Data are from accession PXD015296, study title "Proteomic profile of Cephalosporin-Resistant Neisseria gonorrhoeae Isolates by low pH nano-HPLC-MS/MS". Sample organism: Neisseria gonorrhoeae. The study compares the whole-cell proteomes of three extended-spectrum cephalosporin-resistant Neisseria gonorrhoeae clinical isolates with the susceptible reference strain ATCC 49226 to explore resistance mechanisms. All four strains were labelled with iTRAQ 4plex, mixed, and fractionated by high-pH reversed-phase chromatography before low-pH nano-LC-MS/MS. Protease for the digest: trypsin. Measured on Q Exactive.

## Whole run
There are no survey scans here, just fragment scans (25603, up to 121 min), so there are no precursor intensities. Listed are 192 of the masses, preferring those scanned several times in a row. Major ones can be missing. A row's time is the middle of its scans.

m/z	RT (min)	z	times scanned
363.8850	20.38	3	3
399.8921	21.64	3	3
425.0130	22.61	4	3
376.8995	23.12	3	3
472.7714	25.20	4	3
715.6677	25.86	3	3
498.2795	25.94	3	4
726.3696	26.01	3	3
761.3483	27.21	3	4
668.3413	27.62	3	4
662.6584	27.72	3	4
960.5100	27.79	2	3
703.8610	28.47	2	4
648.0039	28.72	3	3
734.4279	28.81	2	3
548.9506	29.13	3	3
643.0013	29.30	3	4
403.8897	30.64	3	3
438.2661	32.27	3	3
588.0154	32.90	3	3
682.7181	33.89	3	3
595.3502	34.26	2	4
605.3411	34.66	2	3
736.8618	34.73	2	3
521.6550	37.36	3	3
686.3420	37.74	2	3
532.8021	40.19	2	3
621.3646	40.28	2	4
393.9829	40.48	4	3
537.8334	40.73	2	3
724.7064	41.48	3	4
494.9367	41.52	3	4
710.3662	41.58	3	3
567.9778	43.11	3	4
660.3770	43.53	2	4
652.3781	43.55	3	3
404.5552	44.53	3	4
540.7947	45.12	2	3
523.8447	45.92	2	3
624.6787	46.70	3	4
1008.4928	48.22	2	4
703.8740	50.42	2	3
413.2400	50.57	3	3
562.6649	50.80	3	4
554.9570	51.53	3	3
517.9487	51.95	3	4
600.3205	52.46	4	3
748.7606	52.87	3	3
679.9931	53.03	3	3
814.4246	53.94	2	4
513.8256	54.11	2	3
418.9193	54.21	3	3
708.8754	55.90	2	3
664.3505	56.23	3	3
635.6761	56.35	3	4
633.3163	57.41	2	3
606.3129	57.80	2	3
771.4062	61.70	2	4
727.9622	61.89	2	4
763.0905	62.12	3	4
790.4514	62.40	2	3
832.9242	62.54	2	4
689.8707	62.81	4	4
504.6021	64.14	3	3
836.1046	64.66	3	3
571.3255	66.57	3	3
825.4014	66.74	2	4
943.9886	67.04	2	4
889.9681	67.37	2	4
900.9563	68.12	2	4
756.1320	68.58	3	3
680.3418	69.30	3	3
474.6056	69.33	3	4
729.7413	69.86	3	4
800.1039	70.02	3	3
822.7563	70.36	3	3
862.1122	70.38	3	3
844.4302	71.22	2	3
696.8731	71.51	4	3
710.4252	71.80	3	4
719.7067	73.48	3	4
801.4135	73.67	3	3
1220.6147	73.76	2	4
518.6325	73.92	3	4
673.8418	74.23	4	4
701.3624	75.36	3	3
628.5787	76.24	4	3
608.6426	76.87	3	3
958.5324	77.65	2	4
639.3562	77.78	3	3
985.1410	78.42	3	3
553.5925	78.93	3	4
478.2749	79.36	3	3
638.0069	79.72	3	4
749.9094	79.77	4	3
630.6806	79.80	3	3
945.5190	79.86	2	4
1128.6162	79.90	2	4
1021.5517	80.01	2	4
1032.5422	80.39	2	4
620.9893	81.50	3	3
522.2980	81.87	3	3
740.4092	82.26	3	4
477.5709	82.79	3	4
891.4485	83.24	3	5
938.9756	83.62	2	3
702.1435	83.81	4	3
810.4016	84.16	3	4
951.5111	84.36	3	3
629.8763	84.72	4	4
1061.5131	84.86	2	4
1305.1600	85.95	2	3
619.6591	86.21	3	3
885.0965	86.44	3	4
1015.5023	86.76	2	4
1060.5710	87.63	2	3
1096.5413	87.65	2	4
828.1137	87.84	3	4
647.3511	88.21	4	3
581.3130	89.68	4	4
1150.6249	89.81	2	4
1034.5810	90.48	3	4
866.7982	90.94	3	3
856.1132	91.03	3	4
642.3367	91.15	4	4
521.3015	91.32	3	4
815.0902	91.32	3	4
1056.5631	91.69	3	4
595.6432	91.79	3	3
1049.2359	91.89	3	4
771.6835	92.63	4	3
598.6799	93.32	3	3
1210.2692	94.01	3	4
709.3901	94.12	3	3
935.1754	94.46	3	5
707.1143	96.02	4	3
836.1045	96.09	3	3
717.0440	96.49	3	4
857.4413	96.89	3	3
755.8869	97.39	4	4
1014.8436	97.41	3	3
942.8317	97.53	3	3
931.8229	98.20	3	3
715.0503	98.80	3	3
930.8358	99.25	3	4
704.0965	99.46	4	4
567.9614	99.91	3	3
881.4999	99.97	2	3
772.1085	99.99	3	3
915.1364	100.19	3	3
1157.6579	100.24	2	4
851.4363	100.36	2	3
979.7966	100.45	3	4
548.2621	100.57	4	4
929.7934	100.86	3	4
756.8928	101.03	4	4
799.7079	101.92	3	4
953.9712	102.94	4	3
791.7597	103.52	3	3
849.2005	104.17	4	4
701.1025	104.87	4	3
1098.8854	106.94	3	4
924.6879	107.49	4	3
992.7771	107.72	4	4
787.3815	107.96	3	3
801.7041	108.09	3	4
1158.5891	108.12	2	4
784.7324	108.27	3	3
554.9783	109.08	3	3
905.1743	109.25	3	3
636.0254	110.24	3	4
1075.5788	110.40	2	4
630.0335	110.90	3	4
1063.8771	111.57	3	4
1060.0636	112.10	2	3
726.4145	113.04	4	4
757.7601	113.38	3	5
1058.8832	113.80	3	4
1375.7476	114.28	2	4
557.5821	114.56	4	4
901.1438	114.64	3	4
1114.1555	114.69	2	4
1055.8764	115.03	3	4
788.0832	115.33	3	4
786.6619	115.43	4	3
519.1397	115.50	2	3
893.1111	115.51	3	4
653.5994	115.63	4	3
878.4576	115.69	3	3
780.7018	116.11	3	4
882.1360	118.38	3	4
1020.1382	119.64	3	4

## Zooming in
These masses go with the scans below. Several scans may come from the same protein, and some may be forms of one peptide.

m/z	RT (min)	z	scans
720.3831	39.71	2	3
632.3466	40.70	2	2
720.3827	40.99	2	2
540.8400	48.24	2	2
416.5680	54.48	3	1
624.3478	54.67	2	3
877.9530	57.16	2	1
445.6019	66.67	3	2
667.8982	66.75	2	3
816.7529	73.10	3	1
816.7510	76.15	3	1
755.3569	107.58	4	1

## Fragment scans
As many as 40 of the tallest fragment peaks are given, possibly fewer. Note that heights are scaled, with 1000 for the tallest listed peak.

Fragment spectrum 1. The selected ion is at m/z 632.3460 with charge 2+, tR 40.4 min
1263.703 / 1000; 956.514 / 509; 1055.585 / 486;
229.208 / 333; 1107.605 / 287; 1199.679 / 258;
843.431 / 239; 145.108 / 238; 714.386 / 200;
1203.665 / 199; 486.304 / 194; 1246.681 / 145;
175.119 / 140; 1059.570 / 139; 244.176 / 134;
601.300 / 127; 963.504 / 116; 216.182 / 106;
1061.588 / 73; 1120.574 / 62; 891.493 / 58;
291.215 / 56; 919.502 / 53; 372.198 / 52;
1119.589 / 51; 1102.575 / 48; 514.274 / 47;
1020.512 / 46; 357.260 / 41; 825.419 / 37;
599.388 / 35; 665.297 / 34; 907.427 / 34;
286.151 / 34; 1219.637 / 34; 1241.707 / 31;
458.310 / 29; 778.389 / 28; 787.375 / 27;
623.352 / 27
Fragment ions: y1 +R (175.119) | y6 (665.297) | y7 +I (778.389) | y8 +E (907.427) | y9 +L (1020.512) | b1 +(+144.10)-V (244.176) | b2 +L (357.260) | b3 +E (486.304) | b4 +I (599.388) | y2-NH3 (286.151) | y5-CH4SO (514.274) | y6-CH4SO (601.300) | y7-CH4SO (714.386) | y8-CH4SO (843.431) | y9-CH4SO (956.514) | a1 (216.182) | a3 (458.310) | whole tag (145.108)
Putative peptide: (+144.10)-VLEISGM(+15.99)AQR
Confidence: near certain

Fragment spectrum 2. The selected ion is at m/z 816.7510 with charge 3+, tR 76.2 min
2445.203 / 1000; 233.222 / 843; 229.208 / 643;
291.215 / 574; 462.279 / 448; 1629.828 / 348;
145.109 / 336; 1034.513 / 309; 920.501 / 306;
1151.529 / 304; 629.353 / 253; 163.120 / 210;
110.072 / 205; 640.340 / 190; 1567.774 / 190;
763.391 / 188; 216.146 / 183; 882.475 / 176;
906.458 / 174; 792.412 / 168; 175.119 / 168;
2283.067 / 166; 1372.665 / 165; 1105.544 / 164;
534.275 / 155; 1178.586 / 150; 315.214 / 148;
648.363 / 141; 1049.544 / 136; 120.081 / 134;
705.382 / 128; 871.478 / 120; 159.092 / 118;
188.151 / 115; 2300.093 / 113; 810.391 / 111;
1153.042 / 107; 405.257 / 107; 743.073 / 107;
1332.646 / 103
Fragment ions: y1 +K(+144.10) (291.215) | y2 +N (405.257) | y3 +G (462.279) | y4 +W (648.363) | y5 +G (705.382) | y6 +S (792.412) | y7 +N (906.458) | b1 +(+144.10)-A (216.146) | b2 +V (315.214) | b4 +WQ (629.353) | b6 +LE (871.478) | a1 (188.151) | Imm-W (159.092) | whole tag (145.109)
Putative peptide: (+144.10)-AVWQLEQGASVAGTNSGWGNK(+144.10)
Confidence: very likely

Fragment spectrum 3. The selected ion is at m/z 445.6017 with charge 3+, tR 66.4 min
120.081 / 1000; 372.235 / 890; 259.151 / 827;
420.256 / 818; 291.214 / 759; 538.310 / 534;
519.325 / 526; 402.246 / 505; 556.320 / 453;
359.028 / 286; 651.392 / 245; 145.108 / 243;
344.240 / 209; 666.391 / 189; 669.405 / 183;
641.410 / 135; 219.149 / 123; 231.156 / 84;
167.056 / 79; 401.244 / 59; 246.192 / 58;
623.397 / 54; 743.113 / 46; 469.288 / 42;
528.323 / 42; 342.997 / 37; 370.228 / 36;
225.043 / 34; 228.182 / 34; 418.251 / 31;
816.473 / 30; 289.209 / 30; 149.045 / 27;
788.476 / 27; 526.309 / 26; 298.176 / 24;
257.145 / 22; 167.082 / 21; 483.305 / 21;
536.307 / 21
Fragment ions: y1 +K(+144.10) (291.214) | y2 +E (420.256) | y3 +V (519.325) | y4 +F (666.391) | b1 +(+144.10)-N (259.151) | b2 +I (372.235) | b3 +P (469.288) | b4 +S (556.320) | b5 +L (669.405) | b6 +F (816.473) | y2-H2O (402.246) | b4-H2O (538.310) | b5-H2O (651.392) | a1 (231.156) | a2 (344.240) | a4 (528.323) | a5 (641.410) | a6 (788.476) | int(IPS) (298.176) | Imm-F (120.081) | whole tag (145.108)
Putative peptide: (+144.10)-NIPSLFVEK(+144.10)
Confidence: near certain

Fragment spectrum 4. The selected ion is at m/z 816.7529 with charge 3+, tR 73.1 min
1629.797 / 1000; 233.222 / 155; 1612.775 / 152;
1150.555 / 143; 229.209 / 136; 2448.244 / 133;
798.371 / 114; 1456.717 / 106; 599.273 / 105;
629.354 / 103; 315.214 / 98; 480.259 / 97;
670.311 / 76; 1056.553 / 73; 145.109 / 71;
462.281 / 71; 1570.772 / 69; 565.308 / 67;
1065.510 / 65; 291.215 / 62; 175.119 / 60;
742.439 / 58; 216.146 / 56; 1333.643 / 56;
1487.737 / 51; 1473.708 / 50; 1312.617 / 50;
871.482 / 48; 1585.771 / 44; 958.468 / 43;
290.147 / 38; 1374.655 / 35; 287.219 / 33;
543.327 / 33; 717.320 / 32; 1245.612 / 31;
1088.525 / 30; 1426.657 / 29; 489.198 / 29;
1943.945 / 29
Same precursor as scan 2, but 3 min earlier. Recurring here: that scan's b1, b2, b4, b6, y1 and y3.
Fragment ions: y1 +K(+144.10) (291.215) | y3 +GN (462.281) | b1 +(+144.10)-A (216.146) | b2 +V (315.214) | b4 +WQ (629.354) | b5 +L (742.439) | b6 +E (871.482) | b8 +QG (1056.553) | a2 (287.219) | precursor (2448.244) | whole tag (145.109)
Putative peptide: (+144.10)-AVWQLEQGASVAGTNSGWGNK(+144.10)
Confidence: very likely

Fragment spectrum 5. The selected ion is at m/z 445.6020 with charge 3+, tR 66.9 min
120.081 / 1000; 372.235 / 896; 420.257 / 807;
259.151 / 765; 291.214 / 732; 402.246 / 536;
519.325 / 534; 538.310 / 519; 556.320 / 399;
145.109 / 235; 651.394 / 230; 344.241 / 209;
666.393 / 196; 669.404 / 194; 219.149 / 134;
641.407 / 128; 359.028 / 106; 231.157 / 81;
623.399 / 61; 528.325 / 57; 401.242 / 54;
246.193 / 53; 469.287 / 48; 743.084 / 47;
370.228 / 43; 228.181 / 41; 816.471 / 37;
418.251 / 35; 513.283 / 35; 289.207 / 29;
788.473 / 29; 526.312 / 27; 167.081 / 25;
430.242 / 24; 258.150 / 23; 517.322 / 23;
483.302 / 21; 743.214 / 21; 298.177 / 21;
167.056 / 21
The same precursor as scan 3. The peaks in common include that scan's b3, b4, b5, b6, y1, y2, y3 and y4.
Fragment ions: y1 +K(+144.10) (291.214) | y2 +E (420.257) | y3 +V (519.325) | y4 +F (666.393) | b1 +(+144.10)-N (259.151) | b2 +I (372.235) | b3 +P (469.287) | b4 +S (556.320) | b5 +L (669.404) | b6 +F (816.471) | y2-H2O (402.246) | b4-H2O (538.310) | b5-H2O (651.394) | a1 (231.157) | a2 (344.241) | a4 (528.325) | a5 (641.407) | a6 (788.473) | int(IPS) (298.177) | Imm-F (120.081) | whole tag (145.109)
Putative peptide: (+144.10)-NIPSLFVEK(+144.10)
Confidence: near certain

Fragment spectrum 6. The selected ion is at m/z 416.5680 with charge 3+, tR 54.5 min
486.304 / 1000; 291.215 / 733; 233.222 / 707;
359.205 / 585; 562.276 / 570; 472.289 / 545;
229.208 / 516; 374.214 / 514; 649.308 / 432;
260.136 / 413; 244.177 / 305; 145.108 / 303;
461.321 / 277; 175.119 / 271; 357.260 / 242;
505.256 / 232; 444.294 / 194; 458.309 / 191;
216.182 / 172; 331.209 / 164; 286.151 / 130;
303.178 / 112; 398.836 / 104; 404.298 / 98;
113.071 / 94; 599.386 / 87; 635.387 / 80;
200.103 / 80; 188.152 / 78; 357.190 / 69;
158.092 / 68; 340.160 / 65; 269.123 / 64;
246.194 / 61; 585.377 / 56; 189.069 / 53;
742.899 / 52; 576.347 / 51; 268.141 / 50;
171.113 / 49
Against scan 1, the neutral mass is about 16.00 Da lighter. The peaks in common include that scan's b1, b2, b3, b4 and y1. Shifted by that mass: scan 1's y6 to 649.308.
Fragment ions: y1 +R (175.119) | y2 +Q (303.178) | y3 +A (374.214) | y4 +M (505.256) | y5 +G (562.276) | y6 +S (649.308) | b1 +(+144.10)-V (244.177) | b2 +L (357.260) | b3 +E (486.304) | b4 +I (599.386) | y1-NH3 (158.092) | y2-NH3 (286.151) | y3-NH3 (357.190) | a1 (216.182) | a3 (458.309) | int(GM) (189.069) | int(AQ) (200.103) | whole tag (145.108)
Putative peptide: (+144.10)-VLEISGMAQR
Confidence: near certain

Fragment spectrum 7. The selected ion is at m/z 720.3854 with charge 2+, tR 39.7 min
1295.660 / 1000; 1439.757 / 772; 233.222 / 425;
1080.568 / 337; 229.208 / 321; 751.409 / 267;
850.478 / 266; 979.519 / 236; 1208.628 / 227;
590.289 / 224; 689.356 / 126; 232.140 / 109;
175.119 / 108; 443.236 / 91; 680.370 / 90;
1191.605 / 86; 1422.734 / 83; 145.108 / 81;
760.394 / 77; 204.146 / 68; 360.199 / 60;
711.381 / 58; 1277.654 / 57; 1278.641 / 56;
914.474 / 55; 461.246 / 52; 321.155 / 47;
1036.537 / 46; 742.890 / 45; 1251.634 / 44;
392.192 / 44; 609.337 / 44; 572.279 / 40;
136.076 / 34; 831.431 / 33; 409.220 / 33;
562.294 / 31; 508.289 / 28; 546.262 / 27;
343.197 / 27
Fragment ions: y1 +R (175.119) | y3 +AY (409.220) | y4 +V (508.289) | y5 +T (609.337) | y6 +A (680.370) | y7 +A (751.409) | y8 +V (850.478) | y9 +E (979.519) | y10 +T (1080.568) | y11 +Q (1208.628) | b1 +(+144.10)-S (232.140) | b2 +Q (360.199) | b3 +T (461.246) | b4 +E (590.289) | b5 +V (689.356) | b6 +A (760.394) | b7 +A (831.431) | y2-NH3 (321.155) | y3-NH3 (392.192) | y11-NH3 (1191.605) | b3-H2O (443.236) | b4-H2O (572.279) | b8-H2O (914.474) | a1 (204.146) | a4 (562.294) | precursor-H2O²⁺ (711.381) | precursor (1439.757) | int(VAAT) (343.197) | Imm-Y (136.076) | whole tag (145.108)
Putative peptide: (+144.10)-SQTEVAATVAYR
Confidence: near certain

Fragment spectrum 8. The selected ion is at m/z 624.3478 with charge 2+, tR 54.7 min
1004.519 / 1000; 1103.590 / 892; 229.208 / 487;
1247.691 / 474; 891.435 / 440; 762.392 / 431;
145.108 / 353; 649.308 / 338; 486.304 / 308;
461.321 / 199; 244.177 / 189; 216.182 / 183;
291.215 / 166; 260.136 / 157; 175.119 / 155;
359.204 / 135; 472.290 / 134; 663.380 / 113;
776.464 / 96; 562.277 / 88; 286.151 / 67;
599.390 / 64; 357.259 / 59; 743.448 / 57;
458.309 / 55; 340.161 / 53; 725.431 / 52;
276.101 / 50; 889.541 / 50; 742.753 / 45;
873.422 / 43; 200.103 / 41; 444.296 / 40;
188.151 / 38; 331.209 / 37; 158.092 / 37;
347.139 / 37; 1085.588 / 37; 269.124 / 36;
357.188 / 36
Same neutral mass as scan 6, in a different charge state and at about the same time. Shared peaks include that scan's b1, b2, b3, b4, y1, y5 and y6.
Fragment ions: y1 +R (175.119) | y5 (562.277) | y6 +S (649.308) | y7 +I (762.392) | y8 +E (891.435) | y9 +L (1004.519) | b1 +(+144.10)-V (244.177) | b2 +L (357.259) | b3 +E (486.304) | b4 +I (599.390) | b6 +SG (743.448) | y1-NH3 (158.092) | y2-NH3 (286.151) | y3-NH3 (357.188) | y8-H2O (873.422) | b6-H2O (725.431) | a1 (216.182) | a3 (458.309) | precursor (1247.691) | int(AQ) (200.103) | int(SGM) (276.101) | int(SGMA) (347.139) | whole tag (145.108)
Putative peptide: (+144.10)-VLEISGMAQR
Confidence: near certain

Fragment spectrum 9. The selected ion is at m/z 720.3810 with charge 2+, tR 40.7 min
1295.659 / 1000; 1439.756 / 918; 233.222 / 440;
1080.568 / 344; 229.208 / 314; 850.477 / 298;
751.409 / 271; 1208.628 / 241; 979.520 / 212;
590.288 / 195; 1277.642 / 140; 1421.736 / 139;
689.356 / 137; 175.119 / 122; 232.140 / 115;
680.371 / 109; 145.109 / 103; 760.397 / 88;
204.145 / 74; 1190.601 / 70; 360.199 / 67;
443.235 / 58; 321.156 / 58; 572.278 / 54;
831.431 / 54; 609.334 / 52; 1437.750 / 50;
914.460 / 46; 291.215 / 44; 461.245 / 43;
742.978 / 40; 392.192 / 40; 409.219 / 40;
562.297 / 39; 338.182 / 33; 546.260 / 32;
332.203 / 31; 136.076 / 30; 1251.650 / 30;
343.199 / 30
The same precursor as scan 7. The peaks in common include scan 7's y3, y5, y6, y7, y8, y9, y10 and y11.
Fragment ions: y1 +R (175.119) | y2 +Y (338.182) | y3 +A (409.219) | y5 +TV (609.334) | y6 +A (680.371) | y7 +A (751.409) | y8 +V (850.477) | y9 +E (979.520) | y10 +T (1080.568) | y11 +Q (1208.628) | b1 +(+144.10)-S (232.140) | b2 +Q (360.199) | b3 +T (461.245) | b4 +E (590.288) | b5 +V (689.356) | b6 +A (760.397) | b7 +A (831.431) | y2-NH3 (321.156) | y3-NH3 (392.192) | b3-H2O (443.235) | b4-H2O (572.278) | b8-H2O (914.460) | a1 (204.145) | a2 (332.203) | a4 (562.297) | precursor (1439.756) | int(VAAT) (343.199) | Imm-Y (136.076) | whole tag (145.109)
Putative peptide: (+144.10)-SQTEVAATVAYR
Confidence: near certain

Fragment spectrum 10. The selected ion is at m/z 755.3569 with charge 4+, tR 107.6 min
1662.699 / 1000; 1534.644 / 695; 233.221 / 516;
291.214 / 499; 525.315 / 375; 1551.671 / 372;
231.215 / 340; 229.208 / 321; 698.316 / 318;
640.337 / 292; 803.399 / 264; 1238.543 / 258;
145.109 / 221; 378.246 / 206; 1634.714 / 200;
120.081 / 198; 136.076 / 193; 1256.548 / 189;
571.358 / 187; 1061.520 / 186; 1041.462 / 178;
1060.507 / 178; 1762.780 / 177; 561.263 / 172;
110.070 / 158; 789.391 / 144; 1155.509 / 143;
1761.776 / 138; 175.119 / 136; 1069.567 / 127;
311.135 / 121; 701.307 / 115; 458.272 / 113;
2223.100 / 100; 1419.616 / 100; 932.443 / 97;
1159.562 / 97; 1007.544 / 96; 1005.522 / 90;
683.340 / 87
Fragment ions: y1 +K(+144.10) (291.214) | y2 +S (378.246) | y3 +F (525.315) | y4 +D (640.337) | y5 +Y (803.399) | y6 +E (932.443) | y8 +GA (1060.507) | y9 +V (1159.562) | b11-NH3 (1238.543) | b12-NH3²⁺ (701.307) | Imm-H (110.070) | Imm-F (120.081) | Imm-Y (136.076) | whole tag (145.109)
Putative peptide: (+144.10)-GTVNSANHDNTYDQVVVGAEYDFSK(+144.10)
Confidence: very likely

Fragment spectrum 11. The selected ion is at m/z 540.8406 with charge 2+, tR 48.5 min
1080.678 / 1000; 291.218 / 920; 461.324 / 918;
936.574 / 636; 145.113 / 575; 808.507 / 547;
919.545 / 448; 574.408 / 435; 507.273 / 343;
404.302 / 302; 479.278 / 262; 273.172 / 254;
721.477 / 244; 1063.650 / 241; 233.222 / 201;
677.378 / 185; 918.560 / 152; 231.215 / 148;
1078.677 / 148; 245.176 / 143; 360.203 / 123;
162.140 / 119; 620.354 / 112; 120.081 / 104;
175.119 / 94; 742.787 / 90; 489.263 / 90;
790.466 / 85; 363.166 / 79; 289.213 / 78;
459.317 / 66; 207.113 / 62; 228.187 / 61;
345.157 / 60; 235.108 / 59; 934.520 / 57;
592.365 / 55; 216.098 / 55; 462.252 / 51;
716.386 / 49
Fragment ions: y1 +K(+144.10) (291.218) | y2 +L (404.302) | y3 +G (461.324) | y4 +I (574.408) | y5 +F (721.477) | y6 +S (808.507) | b1 +(+144.10)-Q (273.172) | b2 +S (360.203) | b3 +F (507.273) | b4 +I (620.354) | b5 +G (677.378) | b6 +L (790.466) | b3-H2O (489.263) | a1 (245.176) | a3 (479.278) | a4 (592.365) | precursor (1080.678) | int(SF-CO) (207.113) | int(SF) (235.108) | Imm-F (120.081)
Putative peptide: (+144.10)-QSFIGLK(+144.10)
Confidence: very likely

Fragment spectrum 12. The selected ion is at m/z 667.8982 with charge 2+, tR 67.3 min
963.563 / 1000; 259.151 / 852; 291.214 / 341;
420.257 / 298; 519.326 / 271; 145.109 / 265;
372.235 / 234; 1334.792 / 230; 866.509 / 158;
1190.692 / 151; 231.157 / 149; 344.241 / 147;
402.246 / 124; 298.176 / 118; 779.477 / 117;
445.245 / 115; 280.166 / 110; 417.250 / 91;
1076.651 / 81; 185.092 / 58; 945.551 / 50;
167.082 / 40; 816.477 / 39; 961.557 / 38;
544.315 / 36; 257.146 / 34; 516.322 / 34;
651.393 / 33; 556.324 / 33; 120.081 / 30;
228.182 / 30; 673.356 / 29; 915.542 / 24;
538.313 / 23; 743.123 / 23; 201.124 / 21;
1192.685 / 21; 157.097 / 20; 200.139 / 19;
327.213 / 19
Same neutral mass as scan 3, at another charge. The peaks in common include that scan's b1, b2, b4, b6, y1, y2 and y3.
Fragment ions: y1 +K(+144.10) (291.214) | y2 +E (420.257) | y3 +V (519.326) | y5 +LF (779.477) | y6 +S (866.509) | y7 +P (963.563) | y8 +I (1076.651) | b1 +(+144.10)-N (259.151) | b2 +I (372.235) | b4 +PS (556.324) | b6 +LF (816.477) | b7 +V (915.542) | y2-H2O (402.246) | y7-H2O (945.551) | b4-H2O (538.313) | b5-H2O (651.393) | a1 (231.157) | a2 (344.241) | precursor (1334.792) | int(PS-CO) (157.097) | int(PS-H2O) (167.082) | int(PS) (185.092) | int(SL) (201.124) | int(IPS-H2O) (280.166) | int(IPS) (298.176) | int(PSLF) (445.245) | int(PSLFV) (544.315) | int(PSLFVE) (673.356) | Imm-F (120.081) | whole tag (145.109)
Putative peptide: (+144.10)-NIPSLFVEK(+144.10)
Confidence: near certain

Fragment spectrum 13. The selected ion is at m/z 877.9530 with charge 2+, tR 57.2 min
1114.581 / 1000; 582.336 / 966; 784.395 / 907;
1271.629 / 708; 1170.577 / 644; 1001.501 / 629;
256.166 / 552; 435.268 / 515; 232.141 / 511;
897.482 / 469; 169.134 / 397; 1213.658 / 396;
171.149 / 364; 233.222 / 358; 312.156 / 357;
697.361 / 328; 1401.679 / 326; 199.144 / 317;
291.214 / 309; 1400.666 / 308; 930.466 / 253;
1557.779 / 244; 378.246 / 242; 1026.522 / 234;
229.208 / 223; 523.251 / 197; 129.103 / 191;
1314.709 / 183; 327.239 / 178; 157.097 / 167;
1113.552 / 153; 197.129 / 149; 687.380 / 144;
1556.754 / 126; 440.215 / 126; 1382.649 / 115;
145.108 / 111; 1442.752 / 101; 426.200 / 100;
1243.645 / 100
Fragment ions: y1 +K(+144.10) (291.214) | y2 +S (378.246) | y3 +G (435.268) | y4 +F (582.336) | y5 +D (697.361) | y6 +S (784.395) | y7 +I (897.482) | y8 +E (1026.522) | y9 +S (1113.552) | y10 +G (1170.577) | y11 +T (1271.629) | y12 +E (1400.666) | y14 +GV (1556.754) | b2 +VV (199.144) | b3 +G (256.166) | y12-H2O (1382.649) | a2 (171.149) | int(VG-CO) (129.103) | int(VG) (157.097) | whole tag (145.108) | y12 iso1 (1401.679)
Putative peptide: VVGVETGSEISDFGSK(+144.10)
Confidence: near certain

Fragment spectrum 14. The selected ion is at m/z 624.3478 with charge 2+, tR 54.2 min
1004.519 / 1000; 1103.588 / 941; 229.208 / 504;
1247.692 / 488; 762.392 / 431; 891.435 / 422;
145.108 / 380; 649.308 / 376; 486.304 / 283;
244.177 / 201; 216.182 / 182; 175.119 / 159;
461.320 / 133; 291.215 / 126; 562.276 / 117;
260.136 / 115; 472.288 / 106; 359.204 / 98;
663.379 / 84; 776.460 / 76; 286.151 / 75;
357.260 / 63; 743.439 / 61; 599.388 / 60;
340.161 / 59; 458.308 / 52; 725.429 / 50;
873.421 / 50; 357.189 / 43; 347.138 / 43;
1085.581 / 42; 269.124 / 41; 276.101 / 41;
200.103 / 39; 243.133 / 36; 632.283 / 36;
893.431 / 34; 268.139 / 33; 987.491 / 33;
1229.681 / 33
Same precursor as scan 8. Shared peaks include scan 8's b4, b6, y1, y5, y6, y7, y8 and y9.
Fragment ions: y1 +R (175.119) | y5 (562.276) | y6 +S (649.308) | y7 +I (762.392) | y8 +E (891.435) | y9 +L (1004.519) | b1 +(+144.10)-V (244.177) | b2 +L (357.260) | b3 +E (486.304) | b4 +I (599.388) | b6 +SG (743.439) | y2-NH3 (286.151) | y3-NH3 (357.189) | y6-NH3 (632.283) | y8-H2O (873.421) | y9-NH3 (987.491) | b6-H2O (725.429) | a1 (216.182) | a3 (458.308) | precursor (1247.692) | int(AQ) (200.103) | int(LE) (243.133) | int(SGM) (276.101) | int(SGMA) (347.138) | whole tag (145.108)
Putative peptide: (+144.10)-VLEISGMAQR
Confidence: near certain

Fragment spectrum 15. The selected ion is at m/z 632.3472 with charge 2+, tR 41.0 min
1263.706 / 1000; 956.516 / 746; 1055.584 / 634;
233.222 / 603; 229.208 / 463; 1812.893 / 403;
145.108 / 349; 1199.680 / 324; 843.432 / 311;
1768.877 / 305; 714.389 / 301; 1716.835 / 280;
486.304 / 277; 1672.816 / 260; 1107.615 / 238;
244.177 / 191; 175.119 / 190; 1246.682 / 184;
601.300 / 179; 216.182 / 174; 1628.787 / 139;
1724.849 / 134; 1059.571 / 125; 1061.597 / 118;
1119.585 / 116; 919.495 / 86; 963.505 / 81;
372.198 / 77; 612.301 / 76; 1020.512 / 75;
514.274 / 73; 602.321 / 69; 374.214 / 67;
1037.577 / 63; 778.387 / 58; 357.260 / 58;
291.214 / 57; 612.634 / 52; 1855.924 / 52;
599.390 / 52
Same precursor as scan 1. Recurring here: that scan's b1, b2, b3, b4, y1, y7 and y9.
Fragment ions: y1 +R (175.119) | y3 +AQ (374.214) | y7 (778.387) | y9 +LE (1020.512) | b1 +(+144.10)-V (244.177) | b2 +L (357.260) | b3 +E (486.304) | b4 +I (599.390) | y5-CH4SO (514.274) | y6-CH4SO (601.300) | y7-CH4SO (714.389) | y8-CH4SO (843.432) | y9-CH4SO (956.516) | a1 (216.182) | whole tag (145.108)
Putative peptide: (+144.10)-VLEISGM(+15.99)AQR
Confidence: very likely

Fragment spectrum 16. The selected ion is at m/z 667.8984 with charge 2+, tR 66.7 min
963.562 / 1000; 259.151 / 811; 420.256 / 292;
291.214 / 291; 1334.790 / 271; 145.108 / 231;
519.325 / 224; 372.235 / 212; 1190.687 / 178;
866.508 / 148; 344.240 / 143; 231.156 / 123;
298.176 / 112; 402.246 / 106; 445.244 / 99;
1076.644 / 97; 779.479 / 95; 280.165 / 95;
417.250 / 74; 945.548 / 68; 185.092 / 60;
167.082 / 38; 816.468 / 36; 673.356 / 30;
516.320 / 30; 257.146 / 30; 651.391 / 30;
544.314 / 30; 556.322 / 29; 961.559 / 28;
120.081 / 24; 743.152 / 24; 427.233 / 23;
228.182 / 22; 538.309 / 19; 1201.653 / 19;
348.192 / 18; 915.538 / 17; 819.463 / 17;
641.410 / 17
The same precursor as scan 12. The peaks in common include scan 12's b7, y1, y2, y3, y5, y6, y7 and y8.
Fragment ions: y1 +K(+144.10) (291.214) | y2 +E (420.256) | y3 +V (519.325) | y5 +LF (779.479) | y6 +S (866.508) | y7 +P (963.562) | y8 +I (1076.644) | b1 +(+144.10)-N (259.151) | b2 +I (372.235) | b4 +PS (556.322) | b6 +LF (816.468) | b7 +V (915.538) | y2-H2O (402.246) | y7-H2O (945.548) | b4-H2O (538.309) | b5-H2O (651.391) | a1 (231.156) | a2 (344.240) | precursor (1334.790) | int(PS-H2O) (167.082) | int(PS) (185.092) | int(IPS-H2O) (280.165) | int(IPS) (298.176) | int(SLF) (348.192) | int(PSLF) (445.244) | int(PSLFV) (544.314) | int(PSLFVE) (673.356) | Imm-F (120.081) | whole tag (145.108)
Putative peptide: (+144.10)-NIPSLFVEK(+144.10)
Confidence: near certain

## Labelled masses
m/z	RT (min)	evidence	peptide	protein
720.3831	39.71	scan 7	(+144.10)-SQTEVAATVAYR	a variant or close relative of porB
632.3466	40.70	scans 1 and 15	(+144.10)-VLEISGM(+15.99)AQR	a variant or close relative of porB
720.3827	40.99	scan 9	(+144.10)-SQTEVAATVAYR	a variant or close relative of porB
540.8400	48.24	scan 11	(+144.10)-QSFIGLK(+144.10)	a variant or close relative of porB
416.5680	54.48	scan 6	(+144.10)-VLEISGMAQR	a variant or close relative of porB
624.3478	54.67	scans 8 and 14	(+144.10)-VLEISGMAQR	a variant or close relative of porB
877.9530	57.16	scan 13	VVGVETGSEISDFGSK(+144.10)	a variant or close relative of porB
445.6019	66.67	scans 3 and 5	(+144.10)-NIPSLFVEK(+144.10)	a variant or close relative of porB
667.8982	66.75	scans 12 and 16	(+144.10)-NIPSLFVEK(+144.10)	a variant or close relative of porB
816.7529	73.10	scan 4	(+144.10)-AVWQLEQGASVAGTNSGWGNK(+144.10)	a variant or close relative of porB
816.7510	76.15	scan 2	(+144.10)-AVWQLEQGASVAGTNSGWGNK(+144.10)	a variant or close relative of porB
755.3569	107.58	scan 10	(+144.10)-GTVNSANHDNTYDQVVVGAEYDFSK(+144.10)	a variant or close relative of porB

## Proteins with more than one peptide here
- Scans 1, 2, 3, 4, 5, 6, 7, 8, 9, 10, 11, 12, 13, 14, 15 and 16: 7 peptides of Major outer membrane protein P.IB (porB, P18195) or of its close relatives.